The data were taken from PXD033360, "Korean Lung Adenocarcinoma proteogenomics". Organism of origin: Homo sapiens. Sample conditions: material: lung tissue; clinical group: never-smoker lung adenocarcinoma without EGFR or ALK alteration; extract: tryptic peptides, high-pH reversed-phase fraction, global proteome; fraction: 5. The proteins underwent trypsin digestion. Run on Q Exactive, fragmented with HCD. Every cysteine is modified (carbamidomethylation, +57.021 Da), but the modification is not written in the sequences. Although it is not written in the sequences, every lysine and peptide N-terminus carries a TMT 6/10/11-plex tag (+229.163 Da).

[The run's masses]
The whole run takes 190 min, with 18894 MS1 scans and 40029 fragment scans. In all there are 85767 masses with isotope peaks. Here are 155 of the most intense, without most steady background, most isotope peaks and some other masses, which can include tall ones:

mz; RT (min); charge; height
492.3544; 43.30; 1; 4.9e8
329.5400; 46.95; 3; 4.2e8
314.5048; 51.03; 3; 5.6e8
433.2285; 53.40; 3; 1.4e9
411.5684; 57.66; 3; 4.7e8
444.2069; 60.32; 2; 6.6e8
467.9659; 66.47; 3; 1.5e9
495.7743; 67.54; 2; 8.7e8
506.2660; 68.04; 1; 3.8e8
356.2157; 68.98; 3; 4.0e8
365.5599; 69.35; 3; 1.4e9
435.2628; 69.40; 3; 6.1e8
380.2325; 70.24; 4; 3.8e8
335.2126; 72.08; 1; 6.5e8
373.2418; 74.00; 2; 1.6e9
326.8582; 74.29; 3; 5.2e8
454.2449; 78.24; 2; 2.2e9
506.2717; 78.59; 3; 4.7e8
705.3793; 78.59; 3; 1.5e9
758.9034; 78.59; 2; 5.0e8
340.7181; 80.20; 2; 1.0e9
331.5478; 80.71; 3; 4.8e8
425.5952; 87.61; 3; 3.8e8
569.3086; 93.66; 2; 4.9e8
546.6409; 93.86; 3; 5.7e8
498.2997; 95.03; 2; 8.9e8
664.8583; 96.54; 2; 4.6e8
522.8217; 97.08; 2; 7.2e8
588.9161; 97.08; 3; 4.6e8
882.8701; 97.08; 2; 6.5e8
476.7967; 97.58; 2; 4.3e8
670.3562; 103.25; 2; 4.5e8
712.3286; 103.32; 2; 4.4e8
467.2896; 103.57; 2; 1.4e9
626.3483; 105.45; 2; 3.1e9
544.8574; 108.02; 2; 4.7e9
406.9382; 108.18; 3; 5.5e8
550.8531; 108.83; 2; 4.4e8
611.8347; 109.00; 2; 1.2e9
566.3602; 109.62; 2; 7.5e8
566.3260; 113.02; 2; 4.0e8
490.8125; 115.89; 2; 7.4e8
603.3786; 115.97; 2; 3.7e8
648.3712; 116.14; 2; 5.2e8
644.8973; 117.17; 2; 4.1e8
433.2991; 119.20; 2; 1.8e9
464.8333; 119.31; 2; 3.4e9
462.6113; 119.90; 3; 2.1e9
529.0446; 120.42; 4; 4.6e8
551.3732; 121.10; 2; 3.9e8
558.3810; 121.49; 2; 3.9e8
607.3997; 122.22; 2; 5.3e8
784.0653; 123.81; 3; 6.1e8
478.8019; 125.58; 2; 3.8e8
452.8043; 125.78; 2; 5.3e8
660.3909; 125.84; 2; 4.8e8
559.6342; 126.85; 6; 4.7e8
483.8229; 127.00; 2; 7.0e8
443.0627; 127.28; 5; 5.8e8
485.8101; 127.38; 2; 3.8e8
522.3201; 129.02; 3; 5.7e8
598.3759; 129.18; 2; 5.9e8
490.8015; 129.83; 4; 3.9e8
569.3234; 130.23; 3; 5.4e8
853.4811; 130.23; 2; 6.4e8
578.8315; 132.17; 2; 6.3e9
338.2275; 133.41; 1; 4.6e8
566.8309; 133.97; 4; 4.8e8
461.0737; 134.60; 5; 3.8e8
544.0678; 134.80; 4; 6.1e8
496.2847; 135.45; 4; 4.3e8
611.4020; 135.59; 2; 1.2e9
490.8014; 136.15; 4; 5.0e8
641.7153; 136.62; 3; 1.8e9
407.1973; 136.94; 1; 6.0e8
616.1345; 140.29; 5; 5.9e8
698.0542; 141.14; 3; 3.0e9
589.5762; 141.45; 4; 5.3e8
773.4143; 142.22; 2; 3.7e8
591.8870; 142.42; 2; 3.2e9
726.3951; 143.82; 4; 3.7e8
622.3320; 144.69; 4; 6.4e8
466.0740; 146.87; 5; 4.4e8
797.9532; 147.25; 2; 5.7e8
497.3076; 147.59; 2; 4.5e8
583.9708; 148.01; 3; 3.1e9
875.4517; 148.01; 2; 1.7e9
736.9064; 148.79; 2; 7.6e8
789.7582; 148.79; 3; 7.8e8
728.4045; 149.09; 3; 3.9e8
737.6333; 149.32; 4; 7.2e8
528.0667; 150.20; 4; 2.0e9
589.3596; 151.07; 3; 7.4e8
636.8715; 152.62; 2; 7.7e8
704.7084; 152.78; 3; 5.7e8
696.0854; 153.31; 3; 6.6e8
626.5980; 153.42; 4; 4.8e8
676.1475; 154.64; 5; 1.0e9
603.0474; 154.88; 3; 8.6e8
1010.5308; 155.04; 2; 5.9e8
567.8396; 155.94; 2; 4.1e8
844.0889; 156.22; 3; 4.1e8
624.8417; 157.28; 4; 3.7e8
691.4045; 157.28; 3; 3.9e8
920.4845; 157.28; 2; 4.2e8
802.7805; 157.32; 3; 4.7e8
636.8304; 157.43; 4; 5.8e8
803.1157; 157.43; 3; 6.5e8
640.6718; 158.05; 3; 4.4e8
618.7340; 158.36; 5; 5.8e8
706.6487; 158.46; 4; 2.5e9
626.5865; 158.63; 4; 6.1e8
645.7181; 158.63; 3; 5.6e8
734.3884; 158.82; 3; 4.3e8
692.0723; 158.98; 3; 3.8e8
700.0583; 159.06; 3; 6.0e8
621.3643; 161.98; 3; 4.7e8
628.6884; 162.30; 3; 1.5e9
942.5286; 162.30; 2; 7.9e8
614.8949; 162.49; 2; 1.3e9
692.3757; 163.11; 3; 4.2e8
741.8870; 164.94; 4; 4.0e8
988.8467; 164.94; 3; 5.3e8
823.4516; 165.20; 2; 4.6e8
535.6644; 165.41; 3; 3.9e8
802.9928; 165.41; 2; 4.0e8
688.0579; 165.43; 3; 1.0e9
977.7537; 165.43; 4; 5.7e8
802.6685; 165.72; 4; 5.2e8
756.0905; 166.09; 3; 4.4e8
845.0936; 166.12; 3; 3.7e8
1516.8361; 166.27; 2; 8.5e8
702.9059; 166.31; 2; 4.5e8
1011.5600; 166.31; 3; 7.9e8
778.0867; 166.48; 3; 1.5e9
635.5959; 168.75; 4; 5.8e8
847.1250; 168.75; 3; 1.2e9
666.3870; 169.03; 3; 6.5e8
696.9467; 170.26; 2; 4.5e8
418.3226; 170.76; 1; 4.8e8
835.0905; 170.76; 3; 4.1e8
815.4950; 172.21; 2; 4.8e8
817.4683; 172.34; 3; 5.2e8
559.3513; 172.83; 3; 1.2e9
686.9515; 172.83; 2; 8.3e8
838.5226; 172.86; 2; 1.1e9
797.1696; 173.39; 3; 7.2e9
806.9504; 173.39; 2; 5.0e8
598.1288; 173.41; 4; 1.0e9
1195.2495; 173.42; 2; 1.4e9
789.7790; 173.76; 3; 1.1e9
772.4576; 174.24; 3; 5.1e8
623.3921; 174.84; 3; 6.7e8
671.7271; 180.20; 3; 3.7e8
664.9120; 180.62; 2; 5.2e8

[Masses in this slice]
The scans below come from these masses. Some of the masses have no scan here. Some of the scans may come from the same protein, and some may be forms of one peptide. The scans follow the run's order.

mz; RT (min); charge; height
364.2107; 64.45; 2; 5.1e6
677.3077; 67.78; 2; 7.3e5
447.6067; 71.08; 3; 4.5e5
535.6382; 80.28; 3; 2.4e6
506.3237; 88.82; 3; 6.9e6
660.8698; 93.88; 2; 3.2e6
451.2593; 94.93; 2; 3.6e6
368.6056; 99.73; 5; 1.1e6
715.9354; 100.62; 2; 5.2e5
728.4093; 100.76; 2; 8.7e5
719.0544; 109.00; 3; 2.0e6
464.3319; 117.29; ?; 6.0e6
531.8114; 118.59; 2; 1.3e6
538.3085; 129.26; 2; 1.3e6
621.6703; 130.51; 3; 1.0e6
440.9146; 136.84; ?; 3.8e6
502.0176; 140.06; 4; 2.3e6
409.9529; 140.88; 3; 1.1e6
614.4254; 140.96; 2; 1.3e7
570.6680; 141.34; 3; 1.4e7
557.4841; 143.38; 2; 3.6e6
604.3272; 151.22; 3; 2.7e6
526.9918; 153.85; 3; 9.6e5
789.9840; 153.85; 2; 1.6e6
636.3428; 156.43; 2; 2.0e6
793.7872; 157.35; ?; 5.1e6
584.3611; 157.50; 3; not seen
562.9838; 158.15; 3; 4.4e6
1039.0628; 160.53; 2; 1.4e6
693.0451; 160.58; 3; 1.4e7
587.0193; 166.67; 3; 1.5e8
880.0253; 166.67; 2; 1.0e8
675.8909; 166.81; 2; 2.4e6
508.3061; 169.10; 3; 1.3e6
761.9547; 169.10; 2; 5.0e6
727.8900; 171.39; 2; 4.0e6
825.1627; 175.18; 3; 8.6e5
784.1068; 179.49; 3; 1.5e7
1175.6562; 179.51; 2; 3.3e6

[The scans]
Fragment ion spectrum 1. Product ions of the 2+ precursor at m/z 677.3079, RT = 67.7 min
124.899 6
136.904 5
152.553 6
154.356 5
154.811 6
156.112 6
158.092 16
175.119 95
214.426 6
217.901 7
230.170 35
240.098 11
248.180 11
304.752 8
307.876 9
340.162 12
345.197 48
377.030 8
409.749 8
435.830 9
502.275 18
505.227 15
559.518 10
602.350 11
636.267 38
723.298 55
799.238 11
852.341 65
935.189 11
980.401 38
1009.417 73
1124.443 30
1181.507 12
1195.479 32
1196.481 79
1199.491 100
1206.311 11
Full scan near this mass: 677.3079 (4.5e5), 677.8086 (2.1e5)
Leading candidate: DCMSEQQAR
Conf.: confident
Protein: Cytochrome c oxidase assembly factor 4 homolog, mitochondrial (COA4, Q9NYJ1)
Identified fragments: 158.092 is y1-NH3 | 175.119 is y1 | 230.170 is cleaved tag | 345.197 is b1 | 502.275 is y4 | 505.227 is b2 | 636.267 is b3 | 723.298 is b4 | 852.341 is b5 | 980.401 is b6 | 1009.417 is y8

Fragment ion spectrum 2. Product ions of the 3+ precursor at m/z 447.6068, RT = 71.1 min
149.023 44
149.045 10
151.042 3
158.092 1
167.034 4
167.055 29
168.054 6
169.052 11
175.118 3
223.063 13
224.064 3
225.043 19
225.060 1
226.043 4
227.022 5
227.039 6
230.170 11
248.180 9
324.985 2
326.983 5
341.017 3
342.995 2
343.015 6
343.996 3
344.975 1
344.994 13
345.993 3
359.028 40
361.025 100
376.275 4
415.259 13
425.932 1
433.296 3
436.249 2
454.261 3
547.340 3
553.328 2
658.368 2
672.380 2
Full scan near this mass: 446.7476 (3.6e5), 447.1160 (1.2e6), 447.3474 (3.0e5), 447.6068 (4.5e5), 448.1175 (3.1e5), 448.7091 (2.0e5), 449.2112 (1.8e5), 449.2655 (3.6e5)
Leading candidate: HSVIQNGK
Conf.: fairly confident
Protein: MAP/microtubule affinity-regulating kinase 3 (MARK3, P27448)
Identified fragments: 230.170 is cleaved tag | 376.275 is y1 | 433.296 is y2 | 436.249 is b2-H2O | 454.261 is b2 | 547.340 is y3 | 553.328 is b3 | 658.368 is y4-NH3

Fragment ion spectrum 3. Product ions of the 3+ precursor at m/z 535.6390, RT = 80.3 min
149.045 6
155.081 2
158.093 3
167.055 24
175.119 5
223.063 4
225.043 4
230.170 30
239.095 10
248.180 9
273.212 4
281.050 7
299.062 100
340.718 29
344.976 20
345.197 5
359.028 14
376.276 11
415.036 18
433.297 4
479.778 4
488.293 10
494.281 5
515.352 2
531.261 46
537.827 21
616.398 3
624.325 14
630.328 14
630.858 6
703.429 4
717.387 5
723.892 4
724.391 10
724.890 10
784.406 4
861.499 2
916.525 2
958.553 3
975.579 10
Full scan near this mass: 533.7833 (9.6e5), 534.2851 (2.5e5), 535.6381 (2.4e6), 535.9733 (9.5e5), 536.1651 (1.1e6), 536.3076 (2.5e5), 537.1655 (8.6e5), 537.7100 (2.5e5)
Leading candidate: DADVPGTSTRK
Conf.: fairly confident
Protein: PH-interacting protein (PHIP, Q8WWQ0)
Identified fragments: 230.170 is cleaved tag | 345.197 is b1 | 376.276 is y1 | 479.778 is y7-NH3 2+ | 488.293 is y7 2+ | 515.352 is y2-NH3 | 531.261 is b3 | 537.827 is y8 2+ | 616.398 is y3-NH3 | 630.328 is b4 | 630.858 is y10 2+ | 703.429 is y4-NH3 | 784.406 is b6 | 861.499 is y6-NH3 | 958.553 is y7-NH3 | 975.579 is y7

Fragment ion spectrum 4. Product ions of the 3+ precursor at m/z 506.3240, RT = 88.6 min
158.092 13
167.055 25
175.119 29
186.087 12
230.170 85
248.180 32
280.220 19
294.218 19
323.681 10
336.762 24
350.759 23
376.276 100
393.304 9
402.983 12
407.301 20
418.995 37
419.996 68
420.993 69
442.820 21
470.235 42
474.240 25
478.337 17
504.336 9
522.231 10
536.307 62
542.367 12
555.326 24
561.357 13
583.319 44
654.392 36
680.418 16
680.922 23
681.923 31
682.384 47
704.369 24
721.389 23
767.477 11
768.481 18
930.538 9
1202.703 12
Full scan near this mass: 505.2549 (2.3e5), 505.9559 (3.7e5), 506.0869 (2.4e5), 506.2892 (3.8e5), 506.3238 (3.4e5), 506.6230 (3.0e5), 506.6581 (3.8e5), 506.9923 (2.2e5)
Leading candidate: KLIAAQTGTR
Conf.: confident
Protein: Ubiquitin-like protein 5 (UBL5, Q9BZL1)
Identified fragments: 158.092 is y1-NH3 | 175.119 is y1 | 230.170 is cleaved tag | 294.218 is b1 2+ | 350.759 is b2 2+ | 407.301 is b3 2+ | 442.820 is b4 2+ | 478.337 is b5 2+ | 542.367 is b6 2+ | 704.369 is y7 | 930.538 is y9

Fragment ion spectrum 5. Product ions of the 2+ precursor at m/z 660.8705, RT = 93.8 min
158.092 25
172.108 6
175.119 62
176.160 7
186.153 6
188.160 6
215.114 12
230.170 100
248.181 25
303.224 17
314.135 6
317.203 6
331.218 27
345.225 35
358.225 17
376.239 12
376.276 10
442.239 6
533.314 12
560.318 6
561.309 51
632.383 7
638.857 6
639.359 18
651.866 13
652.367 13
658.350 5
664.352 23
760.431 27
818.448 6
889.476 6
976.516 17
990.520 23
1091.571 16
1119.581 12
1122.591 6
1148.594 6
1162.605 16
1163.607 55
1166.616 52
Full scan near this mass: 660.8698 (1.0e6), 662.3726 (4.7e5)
Leading candidate: TTEVTGTGLGR
Conf.: confident
Protein: Protein ELYS (AHCTF1, Q8WYP5)
Identified fragments: 158.092 is y1-NH3 | 175.119 is y1 | 215.114 is y2-NH3 | 230.170 is cleaved tag | 303.224 is a1 | 331.218 is b1 | 345.225 is y3 | 533.314 is a3 | 560.318 is y6 | 561.309 is b3 | 651.866 is precursor-H2O 2+ | 652.367 is precursor-H2O 2+ isotope | 760.431 is y8 | 818.448 is b6 | 889.476 is y9 | 976.516 is b8 | 990.520 is y10

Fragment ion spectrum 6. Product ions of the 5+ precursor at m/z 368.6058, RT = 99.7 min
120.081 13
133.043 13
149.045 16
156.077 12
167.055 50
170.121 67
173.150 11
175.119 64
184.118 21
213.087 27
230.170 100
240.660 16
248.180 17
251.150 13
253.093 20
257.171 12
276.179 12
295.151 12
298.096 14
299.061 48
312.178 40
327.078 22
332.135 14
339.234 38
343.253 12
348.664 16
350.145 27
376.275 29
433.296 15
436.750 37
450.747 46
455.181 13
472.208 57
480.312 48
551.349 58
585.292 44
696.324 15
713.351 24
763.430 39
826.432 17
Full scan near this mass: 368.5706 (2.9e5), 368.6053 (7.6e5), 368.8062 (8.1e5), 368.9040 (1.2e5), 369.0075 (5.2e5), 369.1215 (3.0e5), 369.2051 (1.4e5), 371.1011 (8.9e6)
Leading candidate: HLAPDHLLQICHR
Conf.: confident
Protein: PH-interacting protein (PHIP, Q8WWQ0)
Identified fragments: 133.043 is imm C(cam) | 175.119 is y1 | 184.118 is b1 2+ | 213.087 is int PD | 230.170 is cleaved tag | 240.660 is b2 2+ | 251.150 is int HL | 253.093 is int DH | 276.179 is b3 2+ | 295.151 is y2-NH3 | 298.096 is int CH | 312.178 is y2 | 339.234 is a1 | 348.664 is y5-NH3 2+ | 350.145 is int PDH | 450.747 is b6 2+ | 455.181 is y3-NH3 | 472.208 is y3 | 480.312 is b2 | 551.349 is b3 | 585.292 is y4 | 696.324 is y5-NH3 | 713.351 is y5 | 763.430 is b5 | 826.432 is y6

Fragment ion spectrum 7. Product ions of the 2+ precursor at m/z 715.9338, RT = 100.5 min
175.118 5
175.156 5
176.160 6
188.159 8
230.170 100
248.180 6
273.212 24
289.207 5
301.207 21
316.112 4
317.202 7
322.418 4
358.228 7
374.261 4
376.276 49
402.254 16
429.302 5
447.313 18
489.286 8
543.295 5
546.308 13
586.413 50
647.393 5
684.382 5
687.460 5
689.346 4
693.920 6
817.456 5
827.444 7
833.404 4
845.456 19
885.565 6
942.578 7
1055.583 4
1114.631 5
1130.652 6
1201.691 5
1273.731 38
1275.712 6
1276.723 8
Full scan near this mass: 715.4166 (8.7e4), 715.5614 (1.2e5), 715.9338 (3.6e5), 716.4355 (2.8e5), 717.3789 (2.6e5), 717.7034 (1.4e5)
Leading candidate: ATSGPTTPLK
Conf.: confident
Protein: Uncharacterized protein C6orf132 (C6orf132, Q5T0Z8)
Identified fragments: 230.170 is cleaved tag | 273.212 is a1 | 301.207 is b1 | 374.261 is a2 | 376.276 is y1 | 402.254 is b2 | 489.286 is b3 | 546.308 is b4 | 586.413 is y3 | 687.460 is y4 | 817.456 is a7 | 827.444 is b7-H2O | 845.456 is b7 | 885.565 is y6 | 942.578 is y7 | 1055.583 is b9 | 1130.652 is y9

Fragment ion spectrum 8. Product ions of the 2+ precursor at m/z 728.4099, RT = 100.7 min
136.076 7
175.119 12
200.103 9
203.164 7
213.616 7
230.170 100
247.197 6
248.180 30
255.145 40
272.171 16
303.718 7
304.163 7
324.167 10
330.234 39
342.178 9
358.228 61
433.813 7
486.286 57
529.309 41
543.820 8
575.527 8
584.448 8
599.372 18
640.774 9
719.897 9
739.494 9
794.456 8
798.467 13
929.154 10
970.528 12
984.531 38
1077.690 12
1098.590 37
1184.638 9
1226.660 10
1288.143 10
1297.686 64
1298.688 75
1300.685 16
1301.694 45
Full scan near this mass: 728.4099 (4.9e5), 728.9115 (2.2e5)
Leading candidate: QQLQAEGLSPR
Conf.: confident
Protein: Carbonyl reductase [NADPH] 1 (CBR1, P16152) (or a close relative)
Identified fragments: 175.119 is y1 | 200.103 is int QA | 230.170 is cleaved tag | 255.145 is y2-NH3 | 272.171 is y2 | 330.234 is a1 | 342.178 is y3-NH3 | 358.228 is b1 | 486.286 is b2 | 529.309 is y5 | 599.372 is b3 | 719.897 is precursor-NH3 2+ | 798.467 is b5 | 970.528 is y9 | 984.531 is b7 | 1098.590 is y10 | 1184.638 is b9

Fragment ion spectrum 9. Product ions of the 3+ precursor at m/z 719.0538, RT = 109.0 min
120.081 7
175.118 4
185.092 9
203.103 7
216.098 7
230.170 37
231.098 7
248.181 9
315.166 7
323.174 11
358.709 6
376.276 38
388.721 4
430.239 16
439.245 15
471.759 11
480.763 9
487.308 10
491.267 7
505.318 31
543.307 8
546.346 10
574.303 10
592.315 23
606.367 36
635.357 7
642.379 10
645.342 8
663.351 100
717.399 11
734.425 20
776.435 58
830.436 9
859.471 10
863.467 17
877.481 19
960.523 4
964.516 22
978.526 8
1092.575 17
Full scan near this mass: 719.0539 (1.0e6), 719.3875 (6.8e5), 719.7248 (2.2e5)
Leading candidate: SSSTALTTNVTEQTEK
Conf.: confident
Protein: Protein ELYS (AHCTF1, Q8WYP5)
Identified fragments: 185.092 is int TT-H2O | 203.103 is int TT | 216.098 is int TN | 230.170 is cleaved tag | 231.098 is int TE | 315.166 is int TNV | 358.709 is y4-H2O 2+ | 376.276 is y1 | 487.308 is y2-H2O | 491.267 is b3 | 505.318 is y2 | 574.303 is b4-H2O | 592.315 is b4 | 606.367 is y3 | 635.357 is a5 | 645.342 is b5-H2O | 663.351 is b5 | 717.399 is y4-NH3 | 734.425 is y4 | 776.435 is b6 | 859.471 is b7-H2O | 863.467 is y5 | 877.481 is b7 | 960.523 is b8-H2O | 964.516 is y6 | 978.526 is b8 | 1092.575 is b9

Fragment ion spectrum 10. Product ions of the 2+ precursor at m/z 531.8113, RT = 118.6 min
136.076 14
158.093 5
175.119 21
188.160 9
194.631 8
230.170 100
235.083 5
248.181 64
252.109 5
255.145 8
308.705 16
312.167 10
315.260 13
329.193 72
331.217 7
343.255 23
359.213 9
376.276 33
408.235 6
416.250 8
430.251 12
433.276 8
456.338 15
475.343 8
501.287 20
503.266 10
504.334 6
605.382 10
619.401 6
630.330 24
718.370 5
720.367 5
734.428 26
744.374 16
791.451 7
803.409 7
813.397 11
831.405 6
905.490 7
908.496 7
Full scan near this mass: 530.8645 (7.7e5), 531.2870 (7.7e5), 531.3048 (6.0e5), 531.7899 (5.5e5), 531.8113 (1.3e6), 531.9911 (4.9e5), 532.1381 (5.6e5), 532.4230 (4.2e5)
Leading candidate: LIYDGPR
Conf.: confident
Protein: Interferon regulatory factor 5 (IRF5, Q13568)
Identified fragments: 136.076 is imm Y | 158.093 is y1-NH3 | 175.119 is y1 | 230.170 is cleaved tag | 255.145 is y2-NH3 | 312.167 is y3-NH3 | 315.260 is a1 | 329.193 is y3 | 343.255 is b1 | 456.338 is b2 | 619.401 is b3 | 720.367 is y6 | 734.428 is b4 | 791.451 is b5

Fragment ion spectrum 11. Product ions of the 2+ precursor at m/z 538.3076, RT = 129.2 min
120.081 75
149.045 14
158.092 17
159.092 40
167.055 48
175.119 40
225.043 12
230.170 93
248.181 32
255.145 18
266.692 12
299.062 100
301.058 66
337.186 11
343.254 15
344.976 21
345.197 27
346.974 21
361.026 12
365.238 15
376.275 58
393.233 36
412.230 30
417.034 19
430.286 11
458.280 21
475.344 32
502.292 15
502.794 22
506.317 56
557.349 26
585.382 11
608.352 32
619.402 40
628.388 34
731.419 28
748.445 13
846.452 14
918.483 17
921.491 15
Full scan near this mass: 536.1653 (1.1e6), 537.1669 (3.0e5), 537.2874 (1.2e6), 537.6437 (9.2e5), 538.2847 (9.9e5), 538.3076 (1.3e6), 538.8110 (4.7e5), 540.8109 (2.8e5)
Leading candidate: DLVAWSR
Conf.: fairly confident
Protein: PH-interacting protein (PHIP, Q8WWQ0)
Identified fragments: 158.092 is y1-NH3 | 159.092 is imm W | 175.119 is y1 | 230.170 is cleaved tag | 345.197 is b1 | 430.286 is a2 | 458.280 is b2 | 557.349 is b3 | 628.388 is b4 | 731.419 is y6

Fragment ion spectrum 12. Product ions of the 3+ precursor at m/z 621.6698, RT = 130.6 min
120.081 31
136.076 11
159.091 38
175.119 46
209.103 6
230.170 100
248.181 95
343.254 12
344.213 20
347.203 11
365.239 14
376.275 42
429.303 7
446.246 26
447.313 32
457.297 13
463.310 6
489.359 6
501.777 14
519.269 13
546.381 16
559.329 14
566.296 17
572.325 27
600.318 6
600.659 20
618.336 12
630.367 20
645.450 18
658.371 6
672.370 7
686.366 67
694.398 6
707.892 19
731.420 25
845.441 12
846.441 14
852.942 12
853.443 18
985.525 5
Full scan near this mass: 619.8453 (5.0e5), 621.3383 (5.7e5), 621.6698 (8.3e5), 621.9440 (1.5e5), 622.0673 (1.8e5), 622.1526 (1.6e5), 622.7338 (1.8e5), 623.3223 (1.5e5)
Leading candidate: SEIATERDLVAWSR at M+1
Conf.: confident
Protein: PH-interacting protein (PHIP, Q8WWQ0)
Identified fragments: 159.091 is imm W | 175.119 is y1 | 230.170 is cleaved tag | 446.246 is b2 | 501.777 is y8 2+ | 519.269 is y4 | 559.329 is b3 | 566.296 is b8 2+ | 600.318 is y5-H2O | 618.336 is y5 | 630.367 is b4 | 672.370 is b10 2+ | 707.892 is b11 2+ | 731.420 is b5 | 846.441 is y7 | 985.525 is y8-NH3

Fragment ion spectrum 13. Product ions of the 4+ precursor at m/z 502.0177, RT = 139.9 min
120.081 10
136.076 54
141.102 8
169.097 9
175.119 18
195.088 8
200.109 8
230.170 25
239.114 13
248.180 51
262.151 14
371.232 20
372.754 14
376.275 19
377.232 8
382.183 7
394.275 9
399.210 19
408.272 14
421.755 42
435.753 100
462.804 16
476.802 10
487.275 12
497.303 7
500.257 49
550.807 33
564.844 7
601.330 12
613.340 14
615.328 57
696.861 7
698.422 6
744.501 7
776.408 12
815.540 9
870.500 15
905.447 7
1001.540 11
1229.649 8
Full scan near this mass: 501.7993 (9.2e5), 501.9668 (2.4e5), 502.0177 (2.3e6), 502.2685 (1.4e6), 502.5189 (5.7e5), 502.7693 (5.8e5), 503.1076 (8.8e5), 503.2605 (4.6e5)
Leading candidate: RAGLNEMVEYITHSR
Conf.: confident
Protein: Serine/threonine-protein phosphatase 2A 56 kDa regulatory subunit delta isoform (PPP2R5D, Q14738)
Identified fragments: 136.076 is imm Y | 175.119 is y1 | 200.109 is y3 2+ | 230.170 is cleaved tag | 239.114 is int TH | 262.151 is y2 | 371.232 is b5 2+ | 382.183 is y3-NH3 | 399.210 is y3 | 435.753 is b6 2+ | 497.303 is b3-NH3 | 500.257 is y4 | 550.807 is b8 2+ | 613.340 is y5 | 615.328 is b9 2+ | 696.861 is b10 2+ | 776.408 is y6 | 870.500 is b6 | 905.447 is y7 | 1001.540 is b7 | 1229.649 is b9

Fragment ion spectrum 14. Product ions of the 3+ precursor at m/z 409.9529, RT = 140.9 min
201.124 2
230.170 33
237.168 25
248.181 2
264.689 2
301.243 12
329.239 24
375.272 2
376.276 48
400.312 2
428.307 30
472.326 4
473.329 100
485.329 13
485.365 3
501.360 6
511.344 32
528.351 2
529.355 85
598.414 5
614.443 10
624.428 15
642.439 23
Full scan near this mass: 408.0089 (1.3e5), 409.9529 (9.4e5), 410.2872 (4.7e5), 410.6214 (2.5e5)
Leading candidate: VVTIIPK
Conf.: confident
Protein: Armadillo repeat-containing protein 10 (ARMC10, Q8N2F6)
Identified fragments: 201.124 is int VT | 230.170 is cleaved tag | 237.168 is y2 2+ | 301.243 is a1 | 329.239 is b1 | 376.276 is y1 | 400.312 is a2 | 428.307 is b2 | 473.329 is y2 | 501.360 is a3 | 511.344 is b3-H2O | 529.355 is b3 | 614.443 is a4 | 624.428 is b4-H2O | 642.439 is b4

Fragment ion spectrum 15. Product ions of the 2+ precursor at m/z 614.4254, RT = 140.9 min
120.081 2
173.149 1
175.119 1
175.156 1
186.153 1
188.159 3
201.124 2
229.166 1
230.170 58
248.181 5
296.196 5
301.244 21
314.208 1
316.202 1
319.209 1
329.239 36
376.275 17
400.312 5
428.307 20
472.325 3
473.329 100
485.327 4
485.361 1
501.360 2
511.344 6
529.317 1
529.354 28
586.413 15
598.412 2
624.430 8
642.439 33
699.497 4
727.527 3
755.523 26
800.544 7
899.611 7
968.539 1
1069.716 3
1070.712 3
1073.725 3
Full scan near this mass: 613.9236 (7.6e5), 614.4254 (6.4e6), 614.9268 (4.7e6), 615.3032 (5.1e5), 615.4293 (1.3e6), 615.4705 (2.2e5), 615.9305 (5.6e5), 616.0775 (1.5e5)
The same neutral mass as scan 14, in a different charge state and at about the same time. The peaks in common include scan 14's b1, b2, b3, b4, y1 and y2.
Leading candidate: VVTIIPK
Conf.: confident
Protein: Armadillo repeat-containing protein 10 (ARMC10, Q8N2F6)
Identified fragments: 201.124 is int VT | 230.170 is cleaved tag | 296.196 is int VTI-H2O | 301.244 is a1 | 314.208 is int VTI | 329.239 is b1 | 376.275 is y1 | 400.312 is a2 | 428.307 is b2 | 473.329 is y2 | 501.360 is a3 | 511.344 is b3-H2O | 529.354 is b3 | 586.413 is y3 | 624.430 is b4-H2O | 642.439 is b4 | 699.497 is y4 | 727.527 is a5 | 755.523 is b5 | 800.544 is y5 | 899.611 is y6

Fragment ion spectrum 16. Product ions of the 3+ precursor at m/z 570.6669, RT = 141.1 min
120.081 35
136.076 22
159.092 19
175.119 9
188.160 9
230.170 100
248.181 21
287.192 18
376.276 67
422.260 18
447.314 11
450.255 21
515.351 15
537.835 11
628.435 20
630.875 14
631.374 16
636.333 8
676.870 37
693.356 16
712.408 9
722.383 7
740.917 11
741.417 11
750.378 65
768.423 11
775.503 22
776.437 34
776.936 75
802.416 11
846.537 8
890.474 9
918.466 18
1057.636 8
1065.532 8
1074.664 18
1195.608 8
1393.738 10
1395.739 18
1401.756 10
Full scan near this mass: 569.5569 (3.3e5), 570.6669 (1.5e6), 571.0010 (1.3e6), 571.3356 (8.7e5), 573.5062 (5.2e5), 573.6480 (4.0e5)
Leading candidate: GYWGGPAFLRK
Conf.: confident
Protein: Sulfide:quinone oxidoreductase, mitochondrial (SQOR, Q9Y6N5)
Identified fragments: 120.081 is imm F | 136.076 is imm Y | 159.092 is imm W | 230.170 is cleaved tag | 287.192 is b1 | 376.276 is y1 | 422.260 is a2 | 450.255 is b2 | 515.351 is y2-NH3 | 537.835 is y8 2+ | 628.435 is y3-NH3 | 630.875 is y9 2+ | 631.374 is y9 2+ isotope | 636.333 is b3 | 693.356 is b4 | 712.408 is y10 2+ | 722.383 is a5 | 750.378 is b5 | 775.503 is y4-NH3 | 846.537 is y5-NH3 | 890.474 is a7 | 918.466 is b7 | 1057.636 is y8-NH3 | 1065.532 is b8 | 1074.664 is y8

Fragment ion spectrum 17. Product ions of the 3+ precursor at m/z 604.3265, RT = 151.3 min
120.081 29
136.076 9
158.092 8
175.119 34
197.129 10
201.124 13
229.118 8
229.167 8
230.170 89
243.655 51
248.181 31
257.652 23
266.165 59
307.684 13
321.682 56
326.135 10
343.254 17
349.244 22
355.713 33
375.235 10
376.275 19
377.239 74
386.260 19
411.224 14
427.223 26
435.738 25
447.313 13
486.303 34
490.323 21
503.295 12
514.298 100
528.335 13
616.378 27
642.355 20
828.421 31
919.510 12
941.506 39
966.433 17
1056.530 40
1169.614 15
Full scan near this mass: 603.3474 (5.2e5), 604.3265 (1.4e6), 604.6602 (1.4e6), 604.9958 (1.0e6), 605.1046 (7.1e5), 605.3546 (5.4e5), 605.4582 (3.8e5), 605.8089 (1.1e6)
Leading candidate: FHQLDID[Dehydrated]DLQSIR
Conf.: tentative
Could also be: FHQLDIDD[Dehydrated]LQSIR [tentative]
The fragments leave the site open.
Protein: Carbonyl reductase [NADPH] 1 (CBR1, P16152) (or a close relative)
Identified fragments, assuming the first: 120.081 is imm F | 158.092 is y1-NH3 | 175.119 is y1 | 201.124 is int SI | 229.118 is int LD | 230.170 is cleaved tag | 257.652 is b2 2+ | 321.682 is b3 2+ | 326.135 is int DID[Dehydrated] | 349.244 is a1 | 375.235 is y3 | 377.239 is b1 | 427.223 is b5-NH3 2+ | 435.738 is b5 2+ | 486.303 is a2 | 503.295 is y4 | 514.298 is b2 | 616.378 is y5 | 642.355 is b3 | 828.421 is y7 | 941.506 is y8 | 1056.530 is y9 | 1169.614 is y10

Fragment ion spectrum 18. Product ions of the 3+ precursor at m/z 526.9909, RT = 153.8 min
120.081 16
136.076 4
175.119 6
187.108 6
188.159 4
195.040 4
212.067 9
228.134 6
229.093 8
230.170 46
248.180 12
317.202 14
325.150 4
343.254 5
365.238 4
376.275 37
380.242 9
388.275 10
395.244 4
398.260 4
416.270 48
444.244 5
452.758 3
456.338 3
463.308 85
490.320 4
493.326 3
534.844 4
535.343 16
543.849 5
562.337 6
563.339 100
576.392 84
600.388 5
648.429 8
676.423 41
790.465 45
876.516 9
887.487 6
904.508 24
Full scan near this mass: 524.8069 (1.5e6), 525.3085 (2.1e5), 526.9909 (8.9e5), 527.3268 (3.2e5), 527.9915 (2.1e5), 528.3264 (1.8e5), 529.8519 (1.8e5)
Leading candidate: SVFINNVLSK
Conf.: confident
Protein: Protein ELYS (AHCTF1, Q8WYP5)
Identified fragments: 120.081 is imm F | 228.134 is int IN | 229.093 is int NN | 230.170 is cleaved tag | 317.202 is b1 | 376.275 is y1 | 388.275 is a2 | 398.260 is b2-H2O | 416.270 is b2 | 463.308 is y2 | 535.343 is a3 | 563.339 is b3 | 576.392 is y3 | 648.429 is a4 | 676.423 is b4 | 790.465 is b5 | 876.516 is a6 | 887.487 is b6-NH3 | 904.508 is b6

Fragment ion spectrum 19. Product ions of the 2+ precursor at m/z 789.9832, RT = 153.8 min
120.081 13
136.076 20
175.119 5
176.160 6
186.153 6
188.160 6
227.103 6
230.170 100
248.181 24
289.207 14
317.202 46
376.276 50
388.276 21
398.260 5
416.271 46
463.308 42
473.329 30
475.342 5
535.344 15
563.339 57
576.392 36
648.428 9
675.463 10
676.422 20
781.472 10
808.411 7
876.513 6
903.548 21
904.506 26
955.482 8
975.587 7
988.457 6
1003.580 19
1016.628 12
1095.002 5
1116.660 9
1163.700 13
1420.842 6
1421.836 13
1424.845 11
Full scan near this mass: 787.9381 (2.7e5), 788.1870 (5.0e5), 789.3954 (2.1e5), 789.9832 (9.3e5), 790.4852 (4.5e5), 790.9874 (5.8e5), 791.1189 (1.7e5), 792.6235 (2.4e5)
Same neutral mass as scan 18, in a different charge state and at about the same time. The peaks in common include that scan's b1, b2, b3, b4, b6, y1, y2 and y3.
Leading candidate: SVFINNVLSK
Conf.: confident
Protein: Protein ELYS (AHCTF1, Q8WYP5)
Identified fragments: 120.081 is imm F | 230.170 is cleaved tag | 289.207 is a1 | 317.202 is b1 | 376.276 is y1 | 388.276 is a2 | 398.260 is b2-H2O | 416.271 is b2 | 463.308 is y2 | 535.344 is a3 | 563.339 is b3 | 576.392 is y3 | 648.428 is a4 | 675.463 is y4 | 676.422 is b4 | 781.472 is precursor-NH3 2+ | 876.513 is a6 | 903.548 is y6 | 904.506 is b6 | 975.587 is a7 | 1003.580 is b7 | 1016.628 is y7 | 1116.660 is b8 | 1163.700 is y8

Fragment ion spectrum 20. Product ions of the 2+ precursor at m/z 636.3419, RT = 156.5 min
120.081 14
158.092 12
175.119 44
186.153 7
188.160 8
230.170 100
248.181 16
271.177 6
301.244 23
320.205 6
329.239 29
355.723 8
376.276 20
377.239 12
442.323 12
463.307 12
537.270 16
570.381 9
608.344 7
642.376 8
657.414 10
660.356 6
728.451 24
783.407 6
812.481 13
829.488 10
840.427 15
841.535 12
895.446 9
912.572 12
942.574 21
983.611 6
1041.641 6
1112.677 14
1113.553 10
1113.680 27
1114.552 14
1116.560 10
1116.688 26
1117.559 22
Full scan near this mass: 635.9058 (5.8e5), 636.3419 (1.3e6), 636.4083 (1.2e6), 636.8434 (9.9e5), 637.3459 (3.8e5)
Leading candidate: FCVFGLGSR
Conf.: confident
Protein: Nitric oxide synthase 3 (NOS3, P29474)
Identified fragments: 120.081 is imm F | 158.092 is y1-NH3 | 175.119 is y1 | 230.170 is cleaved tag | 377.239 is b1 | 537.270 is b2 | 608.344 is a3 | 783.407 is b4 | 840.427 is b5 | 895.446 is y8
Apparently also in the isolation window: VLQSALAAIR (2+), giving 442.323 is b2 | 570.381 is b3 | 657.414 is b4 | 728.451 is b5 | 829.488 is y8 | 841.535 is b6 | 912.572 is b7 | 942.574 is y9 | 983.611 is b8

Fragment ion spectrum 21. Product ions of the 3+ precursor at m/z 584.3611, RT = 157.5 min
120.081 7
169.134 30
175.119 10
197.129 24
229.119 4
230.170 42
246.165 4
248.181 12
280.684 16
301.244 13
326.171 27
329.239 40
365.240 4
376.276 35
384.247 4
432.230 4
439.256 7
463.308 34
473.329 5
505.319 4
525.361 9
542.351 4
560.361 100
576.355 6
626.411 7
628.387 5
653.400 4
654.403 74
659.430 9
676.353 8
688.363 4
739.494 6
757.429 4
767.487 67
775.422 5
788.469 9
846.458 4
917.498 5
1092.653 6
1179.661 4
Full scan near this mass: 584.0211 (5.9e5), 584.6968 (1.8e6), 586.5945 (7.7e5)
Leading candidate: VPVELPVEVPSK
Conf.: confident
Protein: Involucrin (IVL, P07476)
Identified fragments: 169.134 is int PV-CO | 197.129 is int PV | 229.119 is int VE | 230.170 is cleaved tag | 280.684 is y3 2+ | 301.244 is a1 | 326.171 is int PVE | 329.239 is b1 | 376.276 is y1 | 439.256 is int PVEL | 463.308 is y2 | 525.361 is b3 | 542.351 is y3-H2O | 560.361 is y3 | 626.411 is a4 | 654.403 is b4 | 659.430 is y4 | 739.494 is a5 | 767.487 is b5 | 788.469 is y5 | 1092.653 is b8

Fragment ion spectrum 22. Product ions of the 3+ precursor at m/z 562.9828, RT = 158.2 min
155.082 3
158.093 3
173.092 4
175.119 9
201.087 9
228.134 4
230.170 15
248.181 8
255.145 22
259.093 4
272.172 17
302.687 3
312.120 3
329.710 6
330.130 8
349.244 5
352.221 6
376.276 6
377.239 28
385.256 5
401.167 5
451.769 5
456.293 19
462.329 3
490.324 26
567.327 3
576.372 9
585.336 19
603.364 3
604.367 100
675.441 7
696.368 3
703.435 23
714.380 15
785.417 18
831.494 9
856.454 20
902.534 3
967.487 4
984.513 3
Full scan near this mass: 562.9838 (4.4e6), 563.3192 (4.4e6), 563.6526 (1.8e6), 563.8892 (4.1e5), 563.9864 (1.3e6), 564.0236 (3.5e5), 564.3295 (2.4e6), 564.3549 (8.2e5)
Leading candidate: FLNVQAAEEALPR
Conf.: confident
Protein: Glycerol-3-phosphate dehydrogenase, mitochondrial (GPD2, P43304)
Identified fragments: 158.093 is y1-NH3 | 173.092 is int AE-CO | 175.119 is y1 | 201.087 is int AE | 228.134 is int LN | 230.170 is cleaved tag | 255.145 is y2-NH3 | 259.093 is int EE | 272.172 is y2 | 312.120 is int AEE-H2O | 330.130 is int AEE | 349.244 is a1 | 377.239 is b1 | 385.256 is y3 | 401.167 is int AAEE | 456.293 is y4 | 462.329 is a2 | 490.324 is b2 | 567.327 is y5-H2O | 576.372 is a3 | 585.336 is y5 | 604.367 is b3 | 675.441 is a4 | 696.368 is y6-H2O | 703.435 is b4 | 714.380 is y6 | 785.417 is y7 | 831.494 is b5 | 856.454 is y8 | 902.534 is b6 | 967.487 is y9-NH3 | 984.513 is y9

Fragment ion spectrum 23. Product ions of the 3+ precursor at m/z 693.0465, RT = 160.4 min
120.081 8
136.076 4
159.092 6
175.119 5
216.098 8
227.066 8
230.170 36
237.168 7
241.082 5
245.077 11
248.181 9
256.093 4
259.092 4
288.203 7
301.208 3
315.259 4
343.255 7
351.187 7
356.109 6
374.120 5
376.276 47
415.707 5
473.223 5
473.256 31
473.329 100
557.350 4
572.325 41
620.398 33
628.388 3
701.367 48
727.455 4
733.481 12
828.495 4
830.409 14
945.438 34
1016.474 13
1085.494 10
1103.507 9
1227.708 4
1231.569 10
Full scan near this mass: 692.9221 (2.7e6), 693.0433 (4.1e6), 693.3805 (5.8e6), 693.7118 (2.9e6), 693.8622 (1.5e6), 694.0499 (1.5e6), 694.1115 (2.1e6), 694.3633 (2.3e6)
Leading candidate: AGDVEEDASQLIFPK
Conf.: confident
Protein: DNA-directed RNA polymerase II subunit RPB4 (POLR2D, O15514)
Identified fragments: 120.081 is imm F | 216.098 is int SQ | 227.066 is int ED-H2O | 230.170 is cleaved tag | 237.168 is y2 2+ | 241.082 is int EE-H2O | 245.077 is int ED | 259.092 is int EE | 301.208 is b1 | 356.109 is int EED-H2O | 374.120 is int EED | 376.276 is y1 | 473.256 is b3 | 473.329 is y2 | 572.325 is b4 | 620.398 is y3 | 701.367 is b5 | 733.481 is y4 | 830.409 is b6 | 945.438 is b7 | 1016.474 is b8 | 1085.494 is b9-H2O | 1103.507 is b9 | 1231.569 is b10
Apparently also in the isolation window: LVDAVLGAEIR (2+), giving 175.119 is y1 | 288.203 is y2 | 557.350 is b3 | 628.388 is b4 | 727.455 is b5 | 828.495 is y8

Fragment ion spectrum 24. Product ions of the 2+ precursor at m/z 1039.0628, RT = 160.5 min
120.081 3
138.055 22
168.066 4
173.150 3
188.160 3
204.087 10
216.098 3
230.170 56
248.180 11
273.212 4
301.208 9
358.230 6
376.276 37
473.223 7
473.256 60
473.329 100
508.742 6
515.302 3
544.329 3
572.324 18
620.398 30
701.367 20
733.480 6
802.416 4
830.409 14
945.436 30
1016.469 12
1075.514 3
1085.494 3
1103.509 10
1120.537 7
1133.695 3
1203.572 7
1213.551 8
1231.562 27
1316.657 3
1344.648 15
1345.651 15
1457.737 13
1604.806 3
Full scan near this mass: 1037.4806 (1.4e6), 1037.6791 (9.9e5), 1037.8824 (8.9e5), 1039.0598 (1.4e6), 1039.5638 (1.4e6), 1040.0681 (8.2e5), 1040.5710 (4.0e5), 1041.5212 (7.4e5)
The same neutral mass as scan 23, at another charge and at about the same time. The peaks in common include scan 23's b7, b8, b9, b10, y1, y2, y3 and y4.
Leading candidate: AGDVEEDASQLIFPK
Conf.: confident
Protein: DNA-directed RNA polymerase II subunit RPB4 (POLR2D, O15514)
Identified fragments: 120.081 is imm F | 216.098 is int SQ | 230.170 is cleaved tag | 273.212 is a1 | 301.208 is b1 | 358.230 is b2 | 376.276 is y1 | 473.256 is b3 | 473.329 is y2 | 544.329 is a4 | 572.324 is b4 | 620.398 is y3 | 701.367 is b5 | 733.480 is y4 | 802.416 is a6 | 830.409 is b6 | 945.436 is b7 | 1016.469 is b8 | 1075.514 is a9 | 1085.494 is b9-H2O | 1103.509 is b9 | 1203.572 is a10 | 1213.551 is b10-H2O | 1231.562 is b10 | 1316.657 is a11 | 1344.648 is b11 | 1345.651 is b11 isotope | 1457.737 is b12 | 1604.806 is b13

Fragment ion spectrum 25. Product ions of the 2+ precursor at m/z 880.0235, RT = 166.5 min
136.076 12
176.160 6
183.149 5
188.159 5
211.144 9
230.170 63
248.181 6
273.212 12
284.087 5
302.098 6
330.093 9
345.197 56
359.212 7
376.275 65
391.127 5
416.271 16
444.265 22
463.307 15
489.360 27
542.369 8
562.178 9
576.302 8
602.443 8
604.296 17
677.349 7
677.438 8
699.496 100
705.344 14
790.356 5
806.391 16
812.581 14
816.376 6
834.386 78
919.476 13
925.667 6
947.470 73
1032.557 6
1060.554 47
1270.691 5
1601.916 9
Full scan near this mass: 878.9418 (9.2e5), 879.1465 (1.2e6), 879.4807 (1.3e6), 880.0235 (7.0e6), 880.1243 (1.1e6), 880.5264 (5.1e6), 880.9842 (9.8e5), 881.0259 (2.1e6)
Leading candidate: DVCTELLPLIK
Conf.: confident
Protein: Carbonyl reductase [NADPH] 1 (CBR1, P16152)
Identified fragments: 183.149 is int LP-CO | 211.144 is int LP | 230.170 is cleaved tag | 345.197 is b1 | 376.275 is y1 | 391.127 is int CTE | 416.271 is a2 | 444.265 is b2 | 489.360 is y2 | 576.302 is a3 | 602.443 is y3 | 604.296 is b3 | 677.349 is a4 | 699.496 is y4 | 705.344 is b4 | 806.391 is a5 | 812.581 is y5 | 816.376 is b5-H2O | 834.386 is b5 | 919.476 is a6 | 925.667 is y6 | 947.470 is b6 | 1032.557 is a7 | 1060.554 is b7 | 1270.691 is b9

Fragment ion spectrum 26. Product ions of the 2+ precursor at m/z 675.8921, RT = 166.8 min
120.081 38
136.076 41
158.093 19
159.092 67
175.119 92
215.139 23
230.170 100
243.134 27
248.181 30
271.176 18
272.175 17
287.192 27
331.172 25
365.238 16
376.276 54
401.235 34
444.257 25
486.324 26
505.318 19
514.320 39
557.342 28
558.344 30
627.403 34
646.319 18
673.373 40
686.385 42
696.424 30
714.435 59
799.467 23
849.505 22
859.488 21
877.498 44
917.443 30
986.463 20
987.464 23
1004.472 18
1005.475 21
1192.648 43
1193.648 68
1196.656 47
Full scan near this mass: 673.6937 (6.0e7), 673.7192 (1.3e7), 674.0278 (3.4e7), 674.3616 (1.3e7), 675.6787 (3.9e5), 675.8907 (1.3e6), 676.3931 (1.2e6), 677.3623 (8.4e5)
Leading candidate: GNILSYWIR
Conf.: confident
Protein: Transmembrane protein 126A (TMEM126A, Q9H061)
Identified fragments: 136.076 is imm Y | 158.093 is y1-NH3 | 159.092 is imm W | 175.119 is y1 | 230.170 is cleaved tag | 271.176 is y2-NH3 | 287.192 is b1 | 401.235 is b2 | 486.324 is a3 | 514.320 is b3 | 627.403 is b4 | 696.424 is b5-H2O | 714.435 is b5 | 849.505 is a6 | 859.488 is b6-H2O | 877.498 is b6

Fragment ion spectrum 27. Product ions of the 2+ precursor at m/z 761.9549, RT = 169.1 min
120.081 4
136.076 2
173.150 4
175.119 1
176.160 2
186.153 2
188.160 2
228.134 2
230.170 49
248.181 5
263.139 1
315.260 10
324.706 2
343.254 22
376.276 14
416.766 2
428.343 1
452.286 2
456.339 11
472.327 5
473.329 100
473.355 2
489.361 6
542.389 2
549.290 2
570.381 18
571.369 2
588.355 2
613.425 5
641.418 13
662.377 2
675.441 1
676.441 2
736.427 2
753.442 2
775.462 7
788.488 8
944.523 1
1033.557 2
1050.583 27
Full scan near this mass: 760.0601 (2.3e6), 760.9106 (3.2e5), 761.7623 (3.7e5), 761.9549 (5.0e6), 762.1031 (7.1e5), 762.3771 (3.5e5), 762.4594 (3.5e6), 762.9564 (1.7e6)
Leading candidate: LLNAFFDPK
Conf.: confident
Protein: Oligophrenin-1 (OPHN1, O60890)
Identified fragments: 120.081 is imm F | 228.134 is int LN | 230.170 is cleaved tag | 315.260 is a1 | 343.254 is b1 | 376.276 is y1 | 428.343 is a2 | 456.339 is b2 | 473.329 is y2 | 542.389 is a3 | 570.381 is b3 | 588.355 is y3 | 613.425 is a4 | 641.418 is b4 | 753.442 is precursor-NH3 2+ | 788.488 is b5 | 1033.557 is b7-NH3 | 1050.583 is b7

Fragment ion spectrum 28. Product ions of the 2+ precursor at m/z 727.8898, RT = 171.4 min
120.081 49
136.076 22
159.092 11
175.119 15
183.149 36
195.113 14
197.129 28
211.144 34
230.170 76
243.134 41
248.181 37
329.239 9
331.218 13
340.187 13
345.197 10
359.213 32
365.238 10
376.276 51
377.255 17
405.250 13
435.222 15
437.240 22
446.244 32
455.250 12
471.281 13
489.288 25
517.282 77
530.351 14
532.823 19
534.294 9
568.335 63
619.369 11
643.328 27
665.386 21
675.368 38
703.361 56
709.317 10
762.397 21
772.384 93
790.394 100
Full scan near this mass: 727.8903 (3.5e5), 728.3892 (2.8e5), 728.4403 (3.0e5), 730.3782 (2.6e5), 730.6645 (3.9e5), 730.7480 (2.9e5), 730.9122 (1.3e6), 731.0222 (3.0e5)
Leading candidate: ESAWSPPPIEI
Conf.: confident
Protein: Protein ELYS (AHCTF1, Q8WYP5)
Identified fragments: 159.092 is imm W | 183.149 is int PI-CO | 195.113 is int PP | 211.144 is int PI | 230.170 is cleaved tag | 243.134 is y2-H2O | 331.218 is a1 | 340.187 is int PIE | 359.213 is b1 | 405.250 is int PPPI | 437.240 is int PPIE | 446.244 is b2 | 471.281 is y4 | 489.288 is a3 | 517.282 is b3 | 534.294 is int PPPIE | 568.335 is y5 | 665.386 is y6 | 675.368 is a4 | 703.361 is b4 | 762.397 is a5 | 772.384 is b5-H2O | 790.394 is b5

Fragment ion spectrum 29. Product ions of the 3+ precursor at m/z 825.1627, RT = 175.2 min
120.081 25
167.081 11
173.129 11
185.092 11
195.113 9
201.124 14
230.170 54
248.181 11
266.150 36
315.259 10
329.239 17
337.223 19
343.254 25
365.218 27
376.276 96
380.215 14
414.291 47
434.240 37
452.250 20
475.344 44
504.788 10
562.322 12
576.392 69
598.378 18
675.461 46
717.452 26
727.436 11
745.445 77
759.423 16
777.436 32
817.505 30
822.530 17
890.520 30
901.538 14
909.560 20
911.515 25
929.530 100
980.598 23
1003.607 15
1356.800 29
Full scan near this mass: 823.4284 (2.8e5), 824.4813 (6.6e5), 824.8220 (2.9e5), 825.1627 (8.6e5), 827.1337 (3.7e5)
Leading candidate: LAPSFPSPPAVSIASFVTVK
Conf.: fairly confident
Protein: Pogo transposable element with ZNF domain (POGZ, Q7Z3K3)
Identified fragments: 120.081 is imm F | 167.081 is int PS-H2O | 173.129 is int SI-CO | 185.092 is int PS | 195.113 is int PP | 201.124 is int SI | 230.170 is cleaved tag | 266.150 is int PPA | 315.259 is a1 | 343.254 is b1 | 365.218 is int PPAV | 376.276 is y1 | 414.291 is b2 | 452.250 is int PPAVS | 475.344 is y2 | 576.392 is y3 | 598.378 is b4 | 675.461 is y4 | 717.452 is a5 | 727.436 is b5-H2O | 745.445 is b5 | 822.530 is y5 | 901.538 is a7 | 909.560 is y6 | 911.515 is b7-H2O | 929.530 is b7 | 980.598 is y7

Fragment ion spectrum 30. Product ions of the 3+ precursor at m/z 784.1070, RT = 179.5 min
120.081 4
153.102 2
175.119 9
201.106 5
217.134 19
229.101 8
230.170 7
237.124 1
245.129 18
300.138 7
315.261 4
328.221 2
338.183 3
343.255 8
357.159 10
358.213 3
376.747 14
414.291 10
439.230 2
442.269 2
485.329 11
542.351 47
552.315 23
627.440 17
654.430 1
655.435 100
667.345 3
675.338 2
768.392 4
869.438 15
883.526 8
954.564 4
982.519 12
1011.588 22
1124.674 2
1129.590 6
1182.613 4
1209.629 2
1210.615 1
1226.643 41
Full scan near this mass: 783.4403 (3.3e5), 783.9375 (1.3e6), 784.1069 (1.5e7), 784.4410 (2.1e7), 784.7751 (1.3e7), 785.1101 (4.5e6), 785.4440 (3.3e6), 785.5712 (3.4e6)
Leading candidate: IAAGLPMAGIPFLTTDLTYR
Conf.: confident
Protein: Transmembrane protein 126A (TMEM126A, Q9H061)
Identified fragments: 120.081 is imm F | 175.119 is y1 | 201.106 is int PM-CO | 217.134 is int PF-CO | 229.101 is int PM | 230.170 is cleaved tag | 245.129 is int PF | 300.138 is int PMA | 315.261 is a1 | 338.183 is y2 | 343.255 is b1 | 357.159 is int PMAG | 358.213 is int IPF | 414.291 is b2 | 439.230 is y3 | 485.329 is b3 | 542.351 is b4 | 552.315 is y4 | 627.440 is a5 | 655.435 is b5 | 667.345 is y5 | 675.338 is int PFLTTD | 768.392 is y6 | 869.438 is y7 | 883.526 is b7 | 954.564 is b8 | 982.519 is y8 | 1011.588 is b9 | 1124.674 is b10 | 1129.590 is y9 | 1226.643 is y10

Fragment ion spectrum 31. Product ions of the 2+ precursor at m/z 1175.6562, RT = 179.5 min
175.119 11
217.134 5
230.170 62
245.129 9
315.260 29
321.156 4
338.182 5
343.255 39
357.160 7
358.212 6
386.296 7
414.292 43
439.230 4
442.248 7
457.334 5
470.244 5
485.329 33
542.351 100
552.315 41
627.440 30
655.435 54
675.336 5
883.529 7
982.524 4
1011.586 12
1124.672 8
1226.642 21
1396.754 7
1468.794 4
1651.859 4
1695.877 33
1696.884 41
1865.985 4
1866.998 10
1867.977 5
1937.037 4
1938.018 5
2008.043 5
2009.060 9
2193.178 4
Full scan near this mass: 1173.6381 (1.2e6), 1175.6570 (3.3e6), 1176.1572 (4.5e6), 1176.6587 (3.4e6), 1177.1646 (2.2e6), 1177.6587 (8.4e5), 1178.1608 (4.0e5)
The same neutral mass as scan 30, in a different charge state and at about the same time. Shared peaks include that scan's b9, b10, y1, y2, y3, y4, y8 and y10.
Leading candidate: IAAGLPMAGIPFLTTDLTYR
Conf.: confident
Protein: Transmembrane protein 126A (TMEM126A, Q9H061)
Identified fragments: 175.119 is y1 | 217.134 is int PF-CO | 230.170 is cleaved tag | 245.129 is int PF | 315.260 is a1 | 321.156 is y2-NH3 | 338.182 is y2 | 343.255 is b1 | 357.160 is int PMAG | 358.212 is int IPF | 386.296 is a2 | 414.292 is b2 | 439.230 is y3 | 457.334 is a3 | 470.244 is int PMAGI | 485.329 is b3 | 542.351 is b4 | 552.315 is y4 | 627.440 is a5 | 655.435 is b5 | 675.336 is int PFLTTD | 883.529 is b7 | 982.524 is y8 | 1011.586 is b9 | 1124.672 is b10 | 1226.642 is y10 | 1396.754 is y12 | 1695.877 is y15 | 1696.884 is y15 isotope | 1865.985 is y17 | 1937.037 is y18 | 2008.043 is y19 | 2009.060 is y19 isotope

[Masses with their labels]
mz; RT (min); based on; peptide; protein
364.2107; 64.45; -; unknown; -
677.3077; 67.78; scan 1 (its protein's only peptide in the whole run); DCMSEQQAR; COA4 (rests on one peptide)
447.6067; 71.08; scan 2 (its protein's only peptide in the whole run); HSVIQNGK; MARK3 (rests on one peptide)
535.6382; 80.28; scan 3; DADVPGTSTRK; PHIP
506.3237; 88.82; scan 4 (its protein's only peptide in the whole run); KLIAAQTGTR; UBL5 (rests on one peptide)
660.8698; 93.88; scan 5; TTEVTGTGLGR; AHCTF1
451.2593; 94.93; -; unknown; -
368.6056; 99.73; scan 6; HLAPDHLLQICHR; PHIP
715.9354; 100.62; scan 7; ATSGPTTPLK; C6orf132
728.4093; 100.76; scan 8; QQLQAEGLSPR; CBR1 (or a close relative)
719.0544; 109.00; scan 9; SSSTALTTNVTEQTEK; AHCTF1
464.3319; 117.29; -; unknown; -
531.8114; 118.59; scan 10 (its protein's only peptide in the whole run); LIYDGPR; IRF5 (rests on one peptide)
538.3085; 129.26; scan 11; DLVAWSR; PHIP
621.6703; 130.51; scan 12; SEIATERDLVAWSR at M+1; PHIP
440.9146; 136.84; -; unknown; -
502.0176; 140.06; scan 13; RAGLNEMVEYITHSR; PPP2R5D
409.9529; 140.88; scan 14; VVTIIPK; ARMC10
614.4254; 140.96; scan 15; VVTIIPK; ARMC10
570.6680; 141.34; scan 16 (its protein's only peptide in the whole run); GYWGGPAFLRK; SQOR (rests on one peptide)
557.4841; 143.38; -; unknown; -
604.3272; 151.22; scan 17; FHQLDID[Dehydrated]DLQSIR (site uncertain); CBR1 (or a close relative)
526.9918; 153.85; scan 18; SVFINNVLSK; AHCTF1
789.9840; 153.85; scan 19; SVFINNVLSK; AHCTF1
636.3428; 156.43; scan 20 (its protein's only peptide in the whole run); FCVFGLGSR; NOS3 (rests on one peptide)
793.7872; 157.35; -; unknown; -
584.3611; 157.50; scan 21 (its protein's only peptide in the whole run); VPVELPVEVPSK; IVL (rests on one peptide)
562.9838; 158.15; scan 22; FLNVQAAEEALPR; GPD2
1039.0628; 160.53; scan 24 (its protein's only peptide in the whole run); AGDVEEDASQLIFPK; POLR2D (rests on one peptide)
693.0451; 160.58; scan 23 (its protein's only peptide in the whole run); AGDVEEDASQLIFPK; POLR2D (rests on one peptide)
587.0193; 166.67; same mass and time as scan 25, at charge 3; DVCTELLPLIK; CBR1
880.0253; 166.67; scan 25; DVCTELLPLIK; CBR1
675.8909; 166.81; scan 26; GNILSYWIR; TMEM126A
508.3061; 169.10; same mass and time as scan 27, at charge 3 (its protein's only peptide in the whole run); LLNAFFDPK; OPHN1 (rests on one peptide)
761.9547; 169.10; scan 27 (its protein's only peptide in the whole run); LLNAFFDPK; OPHN1 (rests on one peptide)
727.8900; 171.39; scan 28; ESAWSPPPIEI; AHCTF1
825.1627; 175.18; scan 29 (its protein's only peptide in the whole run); LAPSFPSPPAVSIASFVTVK; POGZ (rests on one peptide)
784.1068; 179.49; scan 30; IAAGLPMAGIPFLTTDLTYR; TMEM126A
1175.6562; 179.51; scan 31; IAAGLPMAGIPFLTTDLTYR; TMEM126A

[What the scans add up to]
- Scans 3, 6, 11 and 12: 4 peptides of PH-interacting protein (PHIP, Q8WWQ0). These scans cover residues 69-81, 708-721 and 1289-1299 of its 1821 residues.
- Scans 5, 9, 18, 19 and 28: 4 peptides of Protein ELYS (AHCTF1, Q8WYP5). These scans cover residues 1052-1061, 1342-1357, 2208-2218 and 2238-2248 of its 2266 residues.
- Scans 8, 17 and 25: 3 peptides of Carbonyl reductase [NADPH] 1 (CBR1, P16152). These scans cover residues 48-71 and 120-130 of its 277 residues. 2 of the peptides could also come from a close relative.
- Scans 26, 30 and 31: 2 peptides of Transmembrane protein 126A (TMEM126A, Q9H061). These scans cover residues 65-84 and 142-150 of its 195 residues.